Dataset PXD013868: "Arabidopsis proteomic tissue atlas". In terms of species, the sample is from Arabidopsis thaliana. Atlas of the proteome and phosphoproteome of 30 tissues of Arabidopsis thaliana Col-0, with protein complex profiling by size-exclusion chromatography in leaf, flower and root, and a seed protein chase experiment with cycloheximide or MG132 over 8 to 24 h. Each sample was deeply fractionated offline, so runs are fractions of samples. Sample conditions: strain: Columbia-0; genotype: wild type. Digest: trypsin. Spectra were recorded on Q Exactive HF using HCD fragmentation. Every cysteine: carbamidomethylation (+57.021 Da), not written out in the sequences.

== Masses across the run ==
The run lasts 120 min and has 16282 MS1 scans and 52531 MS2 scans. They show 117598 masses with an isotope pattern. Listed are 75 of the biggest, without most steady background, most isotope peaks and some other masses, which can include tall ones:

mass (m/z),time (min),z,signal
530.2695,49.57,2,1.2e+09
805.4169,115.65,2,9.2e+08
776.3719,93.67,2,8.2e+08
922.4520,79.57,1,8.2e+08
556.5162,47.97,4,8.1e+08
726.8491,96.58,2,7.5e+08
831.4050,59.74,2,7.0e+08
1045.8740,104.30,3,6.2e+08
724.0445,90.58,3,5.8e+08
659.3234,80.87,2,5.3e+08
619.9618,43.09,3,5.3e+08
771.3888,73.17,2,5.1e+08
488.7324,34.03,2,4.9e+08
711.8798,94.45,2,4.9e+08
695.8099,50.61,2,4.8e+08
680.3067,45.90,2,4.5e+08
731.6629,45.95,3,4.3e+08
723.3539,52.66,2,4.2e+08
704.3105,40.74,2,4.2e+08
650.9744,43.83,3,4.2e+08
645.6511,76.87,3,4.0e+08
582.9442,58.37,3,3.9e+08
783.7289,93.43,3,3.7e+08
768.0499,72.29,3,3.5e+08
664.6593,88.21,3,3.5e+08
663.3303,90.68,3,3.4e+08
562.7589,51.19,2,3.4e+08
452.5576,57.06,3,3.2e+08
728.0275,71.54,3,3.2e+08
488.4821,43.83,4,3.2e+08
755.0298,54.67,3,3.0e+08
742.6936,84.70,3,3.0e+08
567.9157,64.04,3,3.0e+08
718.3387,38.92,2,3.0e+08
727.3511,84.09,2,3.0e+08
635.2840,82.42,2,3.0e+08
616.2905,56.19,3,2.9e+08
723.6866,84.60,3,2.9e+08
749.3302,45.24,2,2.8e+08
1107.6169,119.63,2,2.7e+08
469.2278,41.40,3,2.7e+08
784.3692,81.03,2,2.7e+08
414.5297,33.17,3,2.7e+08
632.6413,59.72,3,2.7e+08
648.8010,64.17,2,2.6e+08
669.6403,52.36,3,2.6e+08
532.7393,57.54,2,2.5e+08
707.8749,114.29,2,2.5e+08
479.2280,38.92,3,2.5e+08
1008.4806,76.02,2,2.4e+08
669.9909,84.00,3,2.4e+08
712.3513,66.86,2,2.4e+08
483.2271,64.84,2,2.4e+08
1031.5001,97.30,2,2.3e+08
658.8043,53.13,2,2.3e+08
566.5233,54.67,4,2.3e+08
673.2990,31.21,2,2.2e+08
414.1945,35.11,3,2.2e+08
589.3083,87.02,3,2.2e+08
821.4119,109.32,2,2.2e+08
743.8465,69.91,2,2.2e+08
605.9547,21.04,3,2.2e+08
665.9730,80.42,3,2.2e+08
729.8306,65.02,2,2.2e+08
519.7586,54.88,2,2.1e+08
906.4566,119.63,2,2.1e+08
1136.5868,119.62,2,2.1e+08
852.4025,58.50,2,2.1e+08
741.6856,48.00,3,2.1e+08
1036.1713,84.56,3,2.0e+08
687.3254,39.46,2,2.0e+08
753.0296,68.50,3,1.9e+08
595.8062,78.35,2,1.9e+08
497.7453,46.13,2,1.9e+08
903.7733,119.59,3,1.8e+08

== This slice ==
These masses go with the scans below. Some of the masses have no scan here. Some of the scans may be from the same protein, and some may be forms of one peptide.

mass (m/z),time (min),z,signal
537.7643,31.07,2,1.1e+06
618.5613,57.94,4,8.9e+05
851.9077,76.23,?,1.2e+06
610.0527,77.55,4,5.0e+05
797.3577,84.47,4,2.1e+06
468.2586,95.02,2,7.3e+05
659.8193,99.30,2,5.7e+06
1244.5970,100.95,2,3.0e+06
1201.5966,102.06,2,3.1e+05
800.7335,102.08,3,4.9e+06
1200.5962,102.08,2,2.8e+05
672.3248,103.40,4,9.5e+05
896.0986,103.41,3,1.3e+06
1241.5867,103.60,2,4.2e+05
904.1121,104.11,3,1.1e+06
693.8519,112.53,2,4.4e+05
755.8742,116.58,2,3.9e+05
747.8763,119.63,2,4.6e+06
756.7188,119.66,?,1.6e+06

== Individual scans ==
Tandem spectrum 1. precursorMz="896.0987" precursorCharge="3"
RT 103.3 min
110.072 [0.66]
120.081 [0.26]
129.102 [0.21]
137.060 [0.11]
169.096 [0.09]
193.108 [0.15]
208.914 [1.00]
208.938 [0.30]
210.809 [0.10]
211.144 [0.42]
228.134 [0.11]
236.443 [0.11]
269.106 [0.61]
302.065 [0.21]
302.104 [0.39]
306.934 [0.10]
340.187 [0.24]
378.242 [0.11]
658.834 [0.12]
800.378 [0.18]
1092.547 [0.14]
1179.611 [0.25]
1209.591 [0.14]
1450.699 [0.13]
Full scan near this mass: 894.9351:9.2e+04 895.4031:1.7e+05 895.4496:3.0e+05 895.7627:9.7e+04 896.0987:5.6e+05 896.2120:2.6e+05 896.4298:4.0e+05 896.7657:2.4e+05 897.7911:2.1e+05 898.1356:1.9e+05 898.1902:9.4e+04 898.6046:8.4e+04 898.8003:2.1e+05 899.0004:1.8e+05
Possible peptides: {"HMNESEIINMVAHSSEFENIVVR as its M+1 isotope": "tentative, 55%", "none of these": "tentative, 45%"}
Source protein: DExH-box ATP-dependent RNA helicase DExH14 (BRR2C, Q9FNQ1), if the peptide is right
Marked peaks: 110.072 (imm. H), 120.081 (imm. F), 269.106 (b2+), 658.834 (y11++), 1092.547 (y9+), 1179.611 (y10+)

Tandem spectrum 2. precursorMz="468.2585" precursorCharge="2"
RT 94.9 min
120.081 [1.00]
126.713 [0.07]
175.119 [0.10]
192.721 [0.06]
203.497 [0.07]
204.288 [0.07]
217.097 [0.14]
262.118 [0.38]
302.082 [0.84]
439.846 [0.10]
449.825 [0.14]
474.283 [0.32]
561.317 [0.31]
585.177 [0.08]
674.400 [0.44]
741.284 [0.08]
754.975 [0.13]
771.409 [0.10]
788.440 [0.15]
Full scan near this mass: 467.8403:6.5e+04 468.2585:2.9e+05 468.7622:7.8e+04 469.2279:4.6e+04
Possible peptides: {"FNLSWLR": "firm, 99%"}
Source protein: DExH-box ATP-dependent RNA helicase DExH14 (BRR2C, Q9FNQ1)
Marked peaks: 120.081 (imm. F), 175.119 (y1+), 262.118 (b2+), 474.283 (y3+), 561.317 (y4+), 674.400 (y5+), 771.409 (y6-NH3+), 788.440 (y6+)

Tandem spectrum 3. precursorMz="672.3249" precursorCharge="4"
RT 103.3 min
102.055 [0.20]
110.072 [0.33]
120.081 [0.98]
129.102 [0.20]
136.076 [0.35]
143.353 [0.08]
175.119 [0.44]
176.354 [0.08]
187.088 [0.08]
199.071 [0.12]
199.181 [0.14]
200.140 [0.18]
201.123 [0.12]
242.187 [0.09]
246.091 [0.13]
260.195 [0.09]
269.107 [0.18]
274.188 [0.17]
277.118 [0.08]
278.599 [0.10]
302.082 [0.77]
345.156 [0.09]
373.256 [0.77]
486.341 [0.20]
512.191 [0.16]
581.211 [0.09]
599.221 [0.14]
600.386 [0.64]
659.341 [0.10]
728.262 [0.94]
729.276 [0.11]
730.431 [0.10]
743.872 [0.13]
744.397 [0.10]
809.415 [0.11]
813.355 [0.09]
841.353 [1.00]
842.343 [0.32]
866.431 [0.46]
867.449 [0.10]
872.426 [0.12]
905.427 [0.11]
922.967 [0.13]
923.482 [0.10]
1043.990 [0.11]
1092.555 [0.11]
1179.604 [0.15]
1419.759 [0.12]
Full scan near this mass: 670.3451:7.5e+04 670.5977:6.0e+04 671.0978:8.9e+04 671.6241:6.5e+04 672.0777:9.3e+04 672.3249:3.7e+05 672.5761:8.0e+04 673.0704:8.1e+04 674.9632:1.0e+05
Possible peptides: {"HMNESEIINMVAHSSEFENIVVR as its M+1 isotope": "firm, 99%"}
Source protein: DExH-box ATP-dependent RNA helicase DExH14 (BRR2C, Q9FNQ1)
Marked peaks: 102.055 (imm. E), 110.072 (imm. H), 120.081 (imm. F), 175.119 (y1+), 246.091 (int(MN)), 269.107 (b2+), 274.188 (y2+), 277.118 (int(EF)), 345.156 (int(NMV)), 373.256 (y3+), 486.341 (y4+), 512.191 (b4+), 581.211 (b5-H2O+), 599.221 (b5+), 600.386 (y5+), 728.262 (b6+), 743.872 (y13++), 809.415 (y14++), 813.355 (a7+), 841.353 (b7+), 866.431 (y15++), 922.967 (y16++), 1092.555 (y9+), 1179.604 (y10+)

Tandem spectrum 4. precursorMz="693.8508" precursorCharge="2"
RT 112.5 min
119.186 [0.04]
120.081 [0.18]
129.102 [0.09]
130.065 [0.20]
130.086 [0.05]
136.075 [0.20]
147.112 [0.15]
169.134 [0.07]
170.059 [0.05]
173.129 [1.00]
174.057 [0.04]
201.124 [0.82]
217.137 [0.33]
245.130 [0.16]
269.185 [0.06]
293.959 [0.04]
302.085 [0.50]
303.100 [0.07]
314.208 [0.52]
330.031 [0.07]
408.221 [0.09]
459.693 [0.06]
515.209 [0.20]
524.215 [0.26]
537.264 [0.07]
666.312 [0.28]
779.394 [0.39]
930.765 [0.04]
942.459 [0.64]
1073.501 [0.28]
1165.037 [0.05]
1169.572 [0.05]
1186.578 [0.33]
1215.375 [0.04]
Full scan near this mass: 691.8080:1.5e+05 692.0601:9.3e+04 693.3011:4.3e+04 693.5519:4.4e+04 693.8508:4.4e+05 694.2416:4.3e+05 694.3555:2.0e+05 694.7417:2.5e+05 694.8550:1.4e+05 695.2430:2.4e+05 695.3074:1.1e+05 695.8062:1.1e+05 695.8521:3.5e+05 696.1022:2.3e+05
Possible peptides: {"SILMYIEENFK": "firm, 99%"}
Source protein: Telomere repeat-binding factor 3 (TRB3, Q9M2X3)
Marked peaks: 120.081 (imm. F), 129.102 (y1-H2O+), 130.086 (y1-NH3+), 136.075 (imm. Y), 147.112 (y1+), 173.129 (a2+), 201.124 (b2+), 217.137 (int(LM-CO)), 245.130 (int(LM)), 314.208 (b3+), 408.221 (y3+), 537.264 (y4+), 666.312 (y5+), 779.394 (y6+), 942.459 (y7+), 1073.501 (y8+), 1169.572 (y9-NH3+), 1186.578 (y9+)

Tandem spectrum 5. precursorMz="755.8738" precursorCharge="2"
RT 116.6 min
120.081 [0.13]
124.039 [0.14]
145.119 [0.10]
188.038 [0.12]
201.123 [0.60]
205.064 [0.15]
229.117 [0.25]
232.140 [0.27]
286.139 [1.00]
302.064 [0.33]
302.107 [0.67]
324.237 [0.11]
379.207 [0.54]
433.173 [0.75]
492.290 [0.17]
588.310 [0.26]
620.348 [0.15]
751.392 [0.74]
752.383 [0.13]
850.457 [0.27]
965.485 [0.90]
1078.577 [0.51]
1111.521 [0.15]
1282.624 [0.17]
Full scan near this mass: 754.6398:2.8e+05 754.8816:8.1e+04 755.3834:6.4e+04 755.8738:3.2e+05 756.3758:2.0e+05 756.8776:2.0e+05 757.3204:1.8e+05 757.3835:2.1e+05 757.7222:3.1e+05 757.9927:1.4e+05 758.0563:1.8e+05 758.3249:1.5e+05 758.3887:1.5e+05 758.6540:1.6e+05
Possible peptides: {"DLGM[Oxidation]LDVMQIFGR": "firm, 99%"}
Source protein: DExH-box ATP-dependent RNA helicase DExH14 (BRR2C, Q9FNQ1)
Marked peaks: 120.081 (imm. F), 201.123 (a2+), 205.064 (int(GM[Oxidation])), 229.117 (b2+), 232.140 (y2+), 286.139 (b3+), 379.207 (y3+), 433.173 (b4+), 492.290 (y4+), 620.348 (y5+), 751.392 (y6+), 850.457 (y7+), 965.485 (y8+), 1078.577 (y9+), 1282.624 (y11+)

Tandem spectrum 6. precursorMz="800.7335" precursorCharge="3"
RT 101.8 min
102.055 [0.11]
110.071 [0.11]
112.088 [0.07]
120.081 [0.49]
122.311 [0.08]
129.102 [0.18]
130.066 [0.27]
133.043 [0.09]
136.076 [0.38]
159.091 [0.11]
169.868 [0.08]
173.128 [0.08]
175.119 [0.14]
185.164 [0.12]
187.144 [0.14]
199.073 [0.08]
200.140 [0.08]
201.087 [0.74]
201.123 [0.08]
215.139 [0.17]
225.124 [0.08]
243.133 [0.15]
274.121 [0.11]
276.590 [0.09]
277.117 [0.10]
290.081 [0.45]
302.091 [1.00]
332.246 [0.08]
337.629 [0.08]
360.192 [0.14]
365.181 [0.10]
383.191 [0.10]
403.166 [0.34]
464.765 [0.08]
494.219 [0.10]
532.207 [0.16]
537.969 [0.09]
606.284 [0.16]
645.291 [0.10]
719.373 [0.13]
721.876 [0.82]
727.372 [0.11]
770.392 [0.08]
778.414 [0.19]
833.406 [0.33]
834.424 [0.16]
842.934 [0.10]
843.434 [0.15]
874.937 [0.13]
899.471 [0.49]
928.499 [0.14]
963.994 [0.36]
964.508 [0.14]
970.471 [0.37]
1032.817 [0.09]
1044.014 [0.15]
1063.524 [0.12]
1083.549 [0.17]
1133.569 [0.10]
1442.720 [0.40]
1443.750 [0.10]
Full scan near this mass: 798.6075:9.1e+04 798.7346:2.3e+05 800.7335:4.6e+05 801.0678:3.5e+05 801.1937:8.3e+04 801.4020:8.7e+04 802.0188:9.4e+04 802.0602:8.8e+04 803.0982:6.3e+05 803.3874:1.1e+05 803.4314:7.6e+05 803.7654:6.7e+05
Possible peptides: {"EALCELELPYVLHNIGEGSTR": "firm, 99%"}
Source protein: hypothetical protein (AT9943_LOCUS15162, A0A7G2EYL9)
Marked peaks: 102.055 (a1+), 110.071 (imm. H), 112.088 (imm. R-NH3), 133.043 (imm. C(cam)), 136.076 (imm. Y), 175.119 (y1+), 201.087 (b2+), 215.139 (int(EL-CO)), 225.124 (int(EL-H2O)), 243.133 (int(EL)), 274.121 (int(LC)), 290.081 (int(CE)), 360.192 (y7++), 403.166 (int(LCE)), 532.207 (int(CELE)), 606.284 (y6+), 719.373 (y7+), 721.876 (y13++), 778.414 (y14++), 833.406 (y8+), 834.424 (y15-NH3++), 842.934 (y15++), 843.434 (y15++ M+1), 899.471 (y16++), 963.994 (y17++), 970.471 (y9+), 1044.014 (y18++), 1083.549 (y10+), 1442.720 (y13+)

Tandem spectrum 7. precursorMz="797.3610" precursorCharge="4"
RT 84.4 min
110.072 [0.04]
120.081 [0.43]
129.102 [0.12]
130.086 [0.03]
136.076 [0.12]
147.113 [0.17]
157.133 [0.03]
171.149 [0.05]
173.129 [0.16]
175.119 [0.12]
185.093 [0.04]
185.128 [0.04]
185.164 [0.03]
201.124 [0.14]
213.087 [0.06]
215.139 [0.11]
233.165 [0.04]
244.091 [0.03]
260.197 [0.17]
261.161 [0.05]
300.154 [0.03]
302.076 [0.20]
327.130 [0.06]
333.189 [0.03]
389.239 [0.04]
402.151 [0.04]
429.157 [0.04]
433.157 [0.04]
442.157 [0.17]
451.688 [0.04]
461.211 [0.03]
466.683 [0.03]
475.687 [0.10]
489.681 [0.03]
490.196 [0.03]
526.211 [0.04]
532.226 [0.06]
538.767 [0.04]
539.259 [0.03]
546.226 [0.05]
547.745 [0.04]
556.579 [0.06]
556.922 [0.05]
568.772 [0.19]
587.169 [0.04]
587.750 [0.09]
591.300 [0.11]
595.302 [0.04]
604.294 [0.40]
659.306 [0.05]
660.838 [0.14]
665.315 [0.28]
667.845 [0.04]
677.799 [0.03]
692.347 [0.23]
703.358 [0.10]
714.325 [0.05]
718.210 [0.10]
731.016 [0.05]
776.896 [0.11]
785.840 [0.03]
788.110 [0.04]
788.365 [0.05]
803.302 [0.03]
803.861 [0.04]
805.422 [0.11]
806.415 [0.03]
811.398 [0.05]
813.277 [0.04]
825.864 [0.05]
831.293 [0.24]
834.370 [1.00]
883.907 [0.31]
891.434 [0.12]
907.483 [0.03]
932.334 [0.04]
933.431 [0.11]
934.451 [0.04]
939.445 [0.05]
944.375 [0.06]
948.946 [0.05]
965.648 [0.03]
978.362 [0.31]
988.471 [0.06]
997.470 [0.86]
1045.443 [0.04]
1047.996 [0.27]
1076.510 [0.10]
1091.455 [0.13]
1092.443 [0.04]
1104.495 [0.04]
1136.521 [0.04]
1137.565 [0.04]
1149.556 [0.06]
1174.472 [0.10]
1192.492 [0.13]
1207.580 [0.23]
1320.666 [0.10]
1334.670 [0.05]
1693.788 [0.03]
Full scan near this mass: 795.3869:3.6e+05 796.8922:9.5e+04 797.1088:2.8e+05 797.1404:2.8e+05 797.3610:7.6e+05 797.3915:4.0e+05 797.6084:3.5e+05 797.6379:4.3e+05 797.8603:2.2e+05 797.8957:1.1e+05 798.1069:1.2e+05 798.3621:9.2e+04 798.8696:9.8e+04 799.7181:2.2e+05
Possible peptides: {"ECHCMLFLTPDNDFAGKDQTITSDEIK as its M+1 isotope": "firm, 99%"}
Source protein: Ferredoxin-thioredoxin reductase catalytic chain, chloroplastic (FTRC, Q9SJ89)
Marked peaks: 110.072 (imm. H), 120.081 (imm. F), 129.102 (y1-H2O+), 130.086 (y1-NH3+), 147.113 (y1+), 185.093 (int(PD-CO)), 213.087 (int(PD)), 215.139 (int(LT)), 233.165 (int(LF-CO)), 244.091 (int(DQ)), 260.197 (y2+), 261.161 (int(LF)), 327.130 (int(PDN)), 389.239 (y3+), 433.157 (int(TSDE)), 442.157 (int(PDND)), 489.681 (b7++), 546.226 (b8++), 587.169 (b4+), 587.750 (b9-H2O++), 591.300 (y5+), 665.315 (y18+++), 667.845 (y12++), 692.347 (y6+), 703.358 (y13++), 718.210 (b5+), 776.896 (y14++), 803.302 (a6+), 805.422 (y7+), 813.277 (b6-H2O+), 831.293 (b6+), 891.434 (y16++), 948.946 (y17++), 978.362 (b7+), 988.471 (y18-H2O++), 997.470 (y18++), 1047.996 (y19++), 1091.455 (b8+), 1149.556 (y10+), 1174.472 (b9-H2O+), 1192.492 (b9+), 1334.670 (y12+)

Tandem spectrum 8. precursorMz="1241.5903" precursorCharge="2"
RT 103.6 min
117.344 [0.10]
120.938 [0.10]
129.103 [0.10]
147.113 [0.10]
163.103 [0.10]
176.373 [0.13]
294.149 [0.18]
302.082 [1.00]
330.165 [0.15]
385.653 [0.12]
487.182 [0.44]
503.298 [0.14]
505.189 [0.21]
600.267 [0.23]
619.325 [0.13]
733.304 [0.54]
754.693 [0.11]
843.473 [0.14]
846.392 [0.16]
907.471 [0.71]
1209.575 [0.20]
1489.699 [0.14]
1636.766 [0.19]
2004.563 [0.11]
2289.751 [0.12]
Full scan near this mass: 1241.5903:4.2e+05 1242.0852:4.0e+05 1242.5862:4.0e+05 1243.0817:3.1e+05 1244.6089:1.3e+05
Possible peptides: {"[Gln->pyro-Glu]-QYETLDLFTNETHPQFQLM[Oxidation]K": "good, 90%"}
Source protein: DExH-box ATP-dependent RNA helicase DExH14 (BRR2C, Q9FNQ1)
Marked peaks: 129.103 (y1-H2O+), 147.113 (y1+), 294.149 (y2+), 330.165 (int(TLD)), 487.182 (b4-H2O+), 505.189 (b4+), 600.267 (b5-H2O+), 733.304 (b6+), 843.473 (y7-CH4SO+), 846.392 (b7+), 907.471 (y7+), 1489.699 (y12+), 1636.766 (y13+)

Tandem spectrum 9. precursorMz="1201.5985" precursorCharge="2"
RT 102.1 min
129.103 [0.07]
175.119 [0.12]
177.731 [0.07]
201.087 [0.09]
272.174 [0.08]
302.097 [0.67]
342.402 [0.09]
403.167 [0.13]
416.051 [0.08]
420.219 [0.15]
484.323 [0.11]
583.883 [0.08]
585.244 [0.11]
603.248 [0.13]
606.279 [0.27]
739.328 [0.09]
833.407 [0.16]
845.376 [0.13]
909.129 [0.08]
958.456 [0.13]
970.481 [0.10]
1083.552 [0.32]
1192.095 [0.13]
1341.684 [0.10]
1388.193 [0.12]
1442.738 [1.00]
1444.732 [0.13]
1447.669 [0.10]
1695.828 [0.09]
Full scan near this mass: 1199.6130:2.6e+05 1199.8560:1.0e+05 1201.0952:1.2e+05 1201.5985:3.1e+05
Possible peptides: {"EALCELELPYVLHNIGEGSTR as its M+2 isotope": "firm, 99%"}
Source protein: hypothetical protein (AT9943_LOCUS15162, A0A7G2EYL9)
Marked peaks: 175.119 (y1+), 201.087 (b2+), 403.167 (int(LCE)), 420.219 (y4+), 603.248 (b5+), 606.279 (y6+), 833.407 (y8+), 845.376 (b7+), 958.456 (b8+), 970.481 (y9+), 1083.552 (y10+), 1192.095 (p-NH3++), 1442.738 (y13+)

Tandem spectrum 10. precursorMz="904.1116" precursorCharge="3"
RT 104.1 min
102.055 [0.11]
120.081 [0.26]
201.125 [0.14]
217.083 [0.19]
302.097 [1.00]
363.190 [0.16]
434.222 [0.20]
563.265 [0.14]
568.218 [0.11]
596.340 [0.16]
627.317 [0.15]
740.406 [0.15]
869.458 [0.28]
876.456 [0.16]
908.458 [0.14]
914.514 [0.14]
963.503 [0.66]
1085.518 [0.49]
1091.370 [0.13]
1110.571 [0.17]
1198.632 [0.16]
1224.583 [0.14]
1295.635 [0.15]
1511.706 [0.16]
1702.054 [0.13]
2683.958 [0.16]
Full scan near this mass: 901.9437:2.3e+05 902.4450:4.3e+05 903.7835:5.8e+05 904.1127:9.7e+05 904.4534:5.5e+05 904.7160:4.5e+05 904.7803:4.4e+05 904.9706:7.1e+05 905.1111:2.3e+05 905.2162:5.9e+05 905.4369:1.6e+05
Possible peptides: {"RNADLGLESEISEANFSSLLEASEK as its M+1 isotope": "firm, 99%"}
Source protein: DExH-box ATP-dependent RNA helicase DExH14 (BRR2C, Q9FNQ1)
Marked peaks: 102.055 (imm. E), 120.081 (imm. F), 217.083 (int(ES)), 363.190 (y3+), 434.222 (y4+), 563.265 (y5+), 627.317 (b6+), 740.406 (b7+), 869.458 (b8+), 876.456 (y8+), 963.503 (y9+), 1085.518 (b10+), 1110.571 (y10+), 1295.635 (y12+), 1511.706 (y14+)

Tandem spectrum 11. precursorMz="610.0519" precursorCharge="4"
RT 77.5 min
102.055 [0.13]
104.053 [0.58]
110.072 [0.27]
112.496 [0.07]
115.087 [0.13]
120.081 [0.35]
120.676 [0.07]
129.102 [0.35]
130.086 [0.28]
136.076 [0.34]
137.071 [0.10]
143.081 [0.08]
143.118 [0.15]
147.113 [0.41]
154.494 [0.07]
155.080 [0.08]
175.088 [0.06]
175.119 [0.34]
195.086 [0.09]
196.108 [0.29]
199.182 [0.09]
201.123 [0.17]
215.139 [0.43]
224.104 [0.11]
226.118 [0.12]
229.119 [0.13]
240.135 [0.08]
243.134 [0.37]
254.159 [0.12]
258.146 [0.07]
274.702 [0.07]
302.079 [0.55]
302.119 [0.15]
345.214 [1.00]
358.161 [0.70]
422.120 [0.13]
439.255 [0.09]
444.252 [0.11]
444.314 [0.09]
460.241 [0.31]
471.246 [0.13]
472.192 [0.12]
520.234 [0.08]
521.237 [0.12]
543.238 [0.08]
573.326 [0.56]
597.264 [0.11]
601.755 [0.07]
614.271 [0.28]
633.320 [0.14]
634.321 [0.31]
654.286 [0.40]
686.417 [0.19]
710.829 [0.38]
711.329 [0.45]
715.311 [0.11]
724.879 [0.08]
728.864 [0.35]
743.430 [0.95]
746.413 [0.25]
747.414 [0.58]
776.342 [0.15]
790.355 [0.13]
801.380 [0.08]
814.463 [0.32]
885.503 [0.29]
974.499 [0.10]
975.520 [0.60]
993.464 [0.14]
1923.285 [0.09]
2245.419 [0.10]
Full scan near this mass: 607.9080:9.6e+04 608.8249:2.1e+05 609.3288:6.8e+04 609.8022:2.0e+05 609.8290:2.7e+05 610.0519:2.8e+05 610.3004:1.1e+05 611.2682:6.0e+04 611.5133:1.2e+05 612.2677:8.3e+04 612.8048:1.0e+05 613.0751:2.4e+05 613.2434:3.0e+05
Possible peptides: {"HGYNAATGKYEDLMAAGIIDPTK as its M+1 isotope": "firm, 99%"}
Source protein: Chaperonin 60 subunit beta 3, chloroplastic (CPN60B3, C0Z361)
Marked peaks: 102.055 (imm. E), 104.053 (imm. M), 110.072 (imm. H), 115.087 (int(AA-CO)), 129.102 (y1-H2O+), 130.086 (y1-NH3+), 136.076 (imm. Y), 143.081 (int(AA)), 147.113 (y1+), 195.086 (b2+), 201.123 (int(DL-CO)), 229.119 (int(DL)), 345.214 (y3+), 358.161 (b7++), 439.255 (int(IIDP)), 460.241 (y4+), 472.192 (b4+), 543.238 (b5+), 573.326 (y5+), 614.271 (b6+), 654.286 (b12++), 686.417 (y6+), 710.829 (b13++), 711.329 (b13++ M+1), 715.311 (b7+), 743.430 (y7+), 776.342 (b14++), 814.463 (y8+), 885.503 (y9+), 974.499 (y19-NH3++)

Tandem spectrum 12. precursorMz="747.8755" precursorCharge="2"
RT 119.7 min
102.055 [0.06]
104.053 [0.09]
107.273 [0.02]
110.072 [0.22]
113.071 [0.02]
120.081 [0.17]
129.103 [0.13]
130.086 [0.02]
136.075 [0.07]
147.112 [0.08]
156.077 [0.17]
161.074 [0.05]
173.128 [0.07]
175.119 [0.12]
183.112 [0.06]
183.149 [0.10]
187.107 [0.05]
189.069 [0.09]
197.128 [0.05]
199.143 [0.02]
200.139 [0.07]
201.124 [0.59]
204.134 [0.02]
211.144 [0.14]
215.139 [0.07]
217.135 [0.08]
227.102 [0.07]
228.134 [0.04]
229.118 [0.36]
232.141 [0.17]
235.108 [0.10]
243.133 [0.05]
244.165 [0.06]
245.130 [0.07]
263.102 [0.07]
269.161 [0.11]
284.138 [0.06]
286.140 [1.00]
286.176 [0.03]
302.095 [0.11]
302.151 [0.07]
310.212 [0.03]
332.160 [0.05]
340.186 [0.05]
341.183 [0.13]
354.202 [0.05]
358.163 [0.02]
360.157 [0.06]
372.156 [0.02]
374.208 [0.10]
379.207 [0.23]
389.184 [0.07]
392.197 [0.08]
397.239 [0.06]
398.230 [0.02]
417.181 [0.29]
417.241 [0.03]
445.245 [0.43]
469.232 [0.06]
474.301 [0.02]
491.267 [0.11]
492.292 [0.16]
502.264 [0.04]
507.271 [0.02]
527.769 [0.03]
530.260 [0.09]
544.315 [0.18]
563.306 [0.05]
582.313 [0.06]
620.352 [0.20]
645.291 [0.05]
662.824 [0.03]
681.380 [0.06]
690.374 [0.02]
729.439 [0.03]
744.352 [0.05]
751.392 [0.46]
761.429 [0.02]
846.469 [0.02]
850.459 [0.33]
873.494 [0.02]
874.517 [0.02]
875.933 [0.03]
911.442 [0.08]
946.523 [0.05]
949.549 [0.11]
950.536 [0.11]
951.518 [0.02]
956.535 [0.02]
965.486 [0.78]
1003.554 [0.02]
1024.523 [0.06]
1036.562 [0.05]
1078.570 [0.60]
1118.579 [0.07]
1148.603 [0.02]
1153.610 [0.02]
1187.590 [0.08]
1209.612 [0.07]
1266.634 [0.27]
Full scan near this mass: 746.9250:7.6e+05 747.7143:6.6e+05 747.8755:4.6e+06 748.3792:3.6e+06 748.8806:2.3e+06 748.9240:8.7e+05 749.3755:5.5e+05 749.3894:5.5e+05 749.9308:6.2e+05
Compared with scan 5, this peptide measures about 16.00 Da lighter. The peaks in common include scan 5's y2+, y3+, y4+, y5+, y6+, y7+, y8+ and y9+. Moved by the same mass: scan 5's b4+ to 417.181, y11+ to 1266.634.
Possible peptides: {"DLGMLDVMQIFGR": "firm, 99%"}
Source protein: DExH-box ATP-dependent RNA helicase DExH14 (BRR2C, Q9FNQ1)
Marked peaks: 104.053 (imm. M), 120.081 (imm. F), 161.074 (int(GM-CO)), 175.119 (y1+), 189.069 (int(GM)), 201.124 (a2+), 229.118 (b2+), 232.141 (y2+), 245.130 (int(ML)), 286.140 (b3+), 302.151 (int(LGM)), 360.157 (int(MLD)), 379.207 (y3+), 389.184 (a4+), 417.181 (b4+), 492.292 (y4+), 530.260 (b5+), 620.352 (y5+), 645.291 (b6+), 744.352 (b7+), 751.392 (y6+), 850.459 (y7+), 965.486 (y8+), 1078.570 (y9+), 1209.612 (y10+), 1266.634 (y11+)

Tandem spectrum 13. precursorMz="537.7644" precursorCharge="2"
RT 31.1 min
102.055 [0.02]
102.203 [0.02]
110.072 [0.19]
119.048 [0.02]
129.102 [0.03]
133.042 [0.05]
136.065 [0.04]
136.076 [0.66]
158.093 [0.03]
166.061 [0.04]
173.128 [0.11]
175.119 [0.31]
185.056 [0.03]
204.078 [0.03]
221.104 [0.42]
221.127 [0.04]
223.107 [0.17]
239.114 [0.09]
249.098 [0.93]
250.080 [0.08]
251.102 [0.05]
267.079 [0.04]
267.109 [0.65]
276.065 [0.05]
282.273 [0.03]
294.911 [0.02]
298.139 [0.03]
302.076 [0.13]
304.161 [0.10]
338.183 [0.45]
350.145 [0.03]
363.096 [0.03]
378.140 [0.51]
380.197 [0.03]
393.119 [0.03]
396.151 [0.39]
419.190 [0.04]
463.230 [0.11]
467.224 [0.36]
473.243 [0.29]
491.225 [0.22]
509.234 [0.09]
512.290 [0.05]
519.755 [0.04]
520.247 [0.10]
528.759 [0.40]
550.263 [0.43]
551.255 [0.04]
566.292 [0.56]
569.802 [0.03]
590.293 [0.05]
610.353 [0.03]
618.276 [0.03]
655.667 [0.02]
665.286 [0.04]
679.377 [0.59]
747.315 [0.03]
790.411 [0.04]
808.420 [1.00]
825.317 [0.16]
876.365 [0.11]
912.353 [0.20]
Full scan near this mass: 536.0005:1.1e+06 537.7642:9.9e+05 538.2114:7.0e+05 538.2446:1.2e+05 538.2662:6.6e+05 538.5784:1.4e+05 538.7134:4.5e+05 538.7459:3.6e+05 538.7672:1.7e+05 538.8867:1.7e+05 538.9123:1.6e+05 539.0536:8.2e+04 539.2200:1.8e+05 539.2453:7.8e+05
Possible peptides: {"EHEIVYER": "firm, 99%"}
Source protein: hypothetical protein (AT9943_LOCUS7823, A0A7G2EE86)
Marked peaks: 102.055 (a1+), 110.072 (imm. H), 136.076 (imm. Y), 158.093 (y1-NH3+), 175.119 (y1+), 239.114 (a2+), 249.098 (b2-H2O+), 267.109 (b2+), 304.161 (y2+), 378.140 (b3-H2O+), 396.151 (b3+), 467.224 (y3+), 473.243 (y7++), 491.225 (b4-H2O+), 509.234 (b4+), 528.759 (p-H2O++), 566.292 (y4+), 590.293 (b5-H2O+), 679.377 (y5+), 790.411 (y6-H2O+), 808.420 (y6+)
Another precursor seems to contribute: YSCDPDYR, charge 2, m/z 538.21; its peaks: 251.102 (b2+), 338.183 (y2+), 550.263 (y4+), 665.286 (y5+), 825.317 (y6+), 912.353 (y7+)

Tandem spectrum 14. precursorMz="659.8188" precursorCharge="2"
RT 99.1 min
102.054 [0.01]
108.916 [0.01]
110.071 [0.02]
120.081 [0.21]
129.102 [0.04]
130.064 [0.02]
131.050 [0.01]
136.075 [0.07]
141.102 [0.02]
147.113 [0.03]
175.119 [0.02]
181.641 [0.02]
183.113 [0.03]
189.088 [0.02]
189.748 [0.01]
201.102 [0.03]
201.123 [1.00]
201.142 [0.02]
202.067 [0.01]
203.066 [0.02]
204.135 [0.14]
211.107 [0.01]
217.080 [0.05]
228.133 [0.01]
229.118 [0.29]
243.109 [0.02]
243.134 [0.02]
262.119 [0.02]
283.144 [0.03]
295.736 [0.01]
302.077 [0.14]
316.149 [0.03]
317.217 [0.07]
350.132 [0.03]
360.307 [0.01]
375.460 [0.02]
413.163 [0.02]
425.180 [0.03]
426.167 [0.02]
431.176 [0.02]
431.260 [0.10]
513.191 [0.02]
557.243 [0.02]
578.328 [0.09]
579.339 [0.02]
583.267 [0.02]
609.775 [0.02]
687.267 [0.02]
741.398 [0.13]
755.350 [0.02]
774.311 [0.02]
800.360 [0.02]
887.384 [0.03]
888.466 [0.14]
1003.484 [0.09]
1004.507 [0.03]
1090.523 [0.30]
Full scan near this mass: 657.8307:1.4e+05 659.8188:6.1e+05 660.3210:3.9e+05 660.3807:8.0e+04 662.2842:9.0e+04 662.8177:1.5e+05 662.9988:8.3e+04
Possible peptides: {"DLSDFYFNIGK": "firm, 99%"}
Source protein: hypothetical protein (AT9943_LOCUS7823, A0A7G2EE86)
Marked peaks: 120.081 (imm. F), 129.102 (y1-H2O+), 136.075 (imm. Y), 147.113 (y1+), 201.123 (a2+), 203.066 (int(SD)), 204.135 (y2+), 211.107 (b2-H2O+), 228.133 (int(NI)), 229.118 (b2+), 262.119 (int(FN)), 316.149 (b3+), 317.217 (y3+), 350.132 (int(SDF)), 413.163 (b4-H2O+), 425.180 (int(YFN)), 426.167 (int(DFY)), 431.176 (b4+), 431.260 (y4+), 578.328 (y5+), 741.398 (y6+), 888.466 (y7+), 1003.484 (y8+), 1090.523 (y9+)

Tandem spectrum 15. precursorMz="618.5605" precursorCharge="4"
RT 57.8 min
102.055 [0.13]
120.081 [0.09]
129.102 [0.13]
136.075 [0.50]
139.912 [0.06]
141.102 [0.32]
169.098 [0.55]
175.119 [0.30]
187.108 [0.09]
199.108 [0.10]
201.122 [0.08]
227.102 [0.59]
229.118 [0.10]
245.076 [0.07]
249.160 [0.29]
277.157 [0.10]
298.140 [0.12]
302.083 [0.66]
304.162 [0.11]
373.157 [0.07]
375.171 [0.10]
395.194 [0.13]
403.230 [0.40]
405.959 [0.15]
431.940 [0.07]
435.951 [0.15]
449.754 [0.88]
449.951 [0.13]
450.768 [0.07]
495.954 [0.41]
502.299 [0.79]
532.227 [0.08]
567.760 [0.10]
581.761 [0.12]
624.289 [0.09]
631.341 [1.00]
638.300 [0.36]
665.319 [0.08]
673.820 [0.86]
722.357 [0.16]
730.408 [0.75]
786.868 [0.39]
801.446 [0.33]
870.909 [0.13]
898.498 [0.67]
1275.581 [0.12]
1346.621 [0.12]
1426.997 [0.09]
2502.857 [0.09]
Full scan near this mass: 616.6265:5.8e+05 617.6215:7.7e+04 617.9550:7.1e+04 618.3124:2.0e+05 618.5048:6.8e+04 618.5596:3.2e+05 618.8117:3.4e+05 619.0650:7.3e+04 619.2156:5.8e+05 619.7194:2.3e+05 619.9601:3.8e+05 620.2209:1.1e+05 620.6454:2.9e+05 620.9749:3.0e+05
Possible peptides: {"AEEHKHDESVIAPEPAVEVVER as its M+1 isotope": "firm, 99%"}
Source protein: Reticulon-like protein B1 (RTNLB1, Q9SUR3)
Marked peaks: 102.055 (imm. E), 141.102 (int(AP-CO)), 169.098 (int(AP)), 175.119 (y1+), 187.108 (int(SV)), 199.108 (int(PE-CO)), 201.122 (int(VE-CO)), 227.102 (int(PE)), 229.118 (int(VE)), 245.076 (int(DE)), 298.140 (int(APE)), 304.162 (y2+), 395.194 (int(APEP)), 403.230 (y3+), 449.754 (y8++), 502.299 (y4+), 532.227 (b9++), 581.761 (b10++), 631.341 (y5+), 638.300 (b11++), 673.820 (b12++), 730.408 (y6+), 786.868 (b14++), 801.446 (y7+), 870.909 (b16++), 898.498 (y8+), 1346.621 (b12+)

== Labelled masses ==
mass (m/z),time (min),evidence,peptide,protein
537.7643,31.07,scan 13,EHEIVYER,hypothetical protein (A0A7G2EE86)
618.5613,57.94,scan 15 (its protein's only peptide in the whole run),AEEHKHDESVIAPEPAVEVVER as its M+1 isotope,RTNLB1 (rests on one peptide)
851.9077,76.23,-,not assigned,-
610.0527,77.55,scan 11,HGYNAATGKYEDLMAAGIIDPTK as its M+1 isotope,CPN60B3
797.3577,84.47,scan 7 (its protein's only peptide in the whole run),ECHCMLFLTPDNDFAGKDQTITSDEIK as its M+1 isotope,FTRC (rests on one peptide)
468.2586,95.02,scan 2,FNLSWLR,BRR2C
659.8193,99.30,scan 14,DLSDFYFNIGK,hypothetical protein (A0A7G2EE86)
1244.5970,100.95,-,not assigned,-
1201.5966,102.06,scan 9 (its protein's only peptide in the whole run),EALCELELPYVLHNIGEGSTR as its M+2 isotope,hypothetical protein (A0A7G2EYL9) (rests on one peptide)
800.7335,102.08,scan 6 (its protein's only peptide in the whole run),EALCELELPYVLHNIGEGSTR,hypothetical protein (A0A7G2EYL9) (rests on one peptide)
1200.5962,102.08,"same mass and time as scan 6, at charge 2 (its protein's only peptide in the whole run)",EALCELELPYVLHNIGEGSTR,hypothetical protein (A0A7G2EYL9) (rests on one peptide)
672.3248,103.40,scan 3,HMNESEIINMVAHSSEFENIVVR as its M+1 isotope,BRR2C
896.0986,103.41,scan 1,HMNESEIINMVAHSSEFENIVVR as its M+1 isotope (uncertain),"BRR2C, if the peptide is right"
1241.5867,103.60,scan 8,[Gln->pyro-Glu]-QYETLDLFTNETHPQFQLM[Oxidation]K,BRR2C
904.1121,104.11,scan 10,RNADLGLESEISEANFSSLLEASEK as its M+1 isotope,BRR2C
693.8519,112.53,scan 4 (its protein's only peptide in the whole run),SILMYIEENFK,TRB3 (rests on one peptide)
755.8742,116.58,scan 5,DLGM[Oxidation]LDVMQIFGR,BRR2C
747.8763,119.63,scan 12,DLGMLDVMQIFGR,BRR2C
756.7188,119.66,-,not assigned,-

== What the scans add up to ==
- Scans 2, 3, 5, 8, 10 and 12: 5 peptides of DExH-box ATP-dependent RNA helicase DExH14 (BRR2C, Q9FNQ1). These scans cover residues 291-297, 413-437, 771-790, 870-882 and 1035-1057 of its 2157 residues. Scan 1 may belong here too.
- Scans 13 and 14: 2 peptides of hypothetical protein (AT9943_LOCUS7823, A0A7G2EE86). These scans cover residues 296-303 and 358-368 of its 891 residues.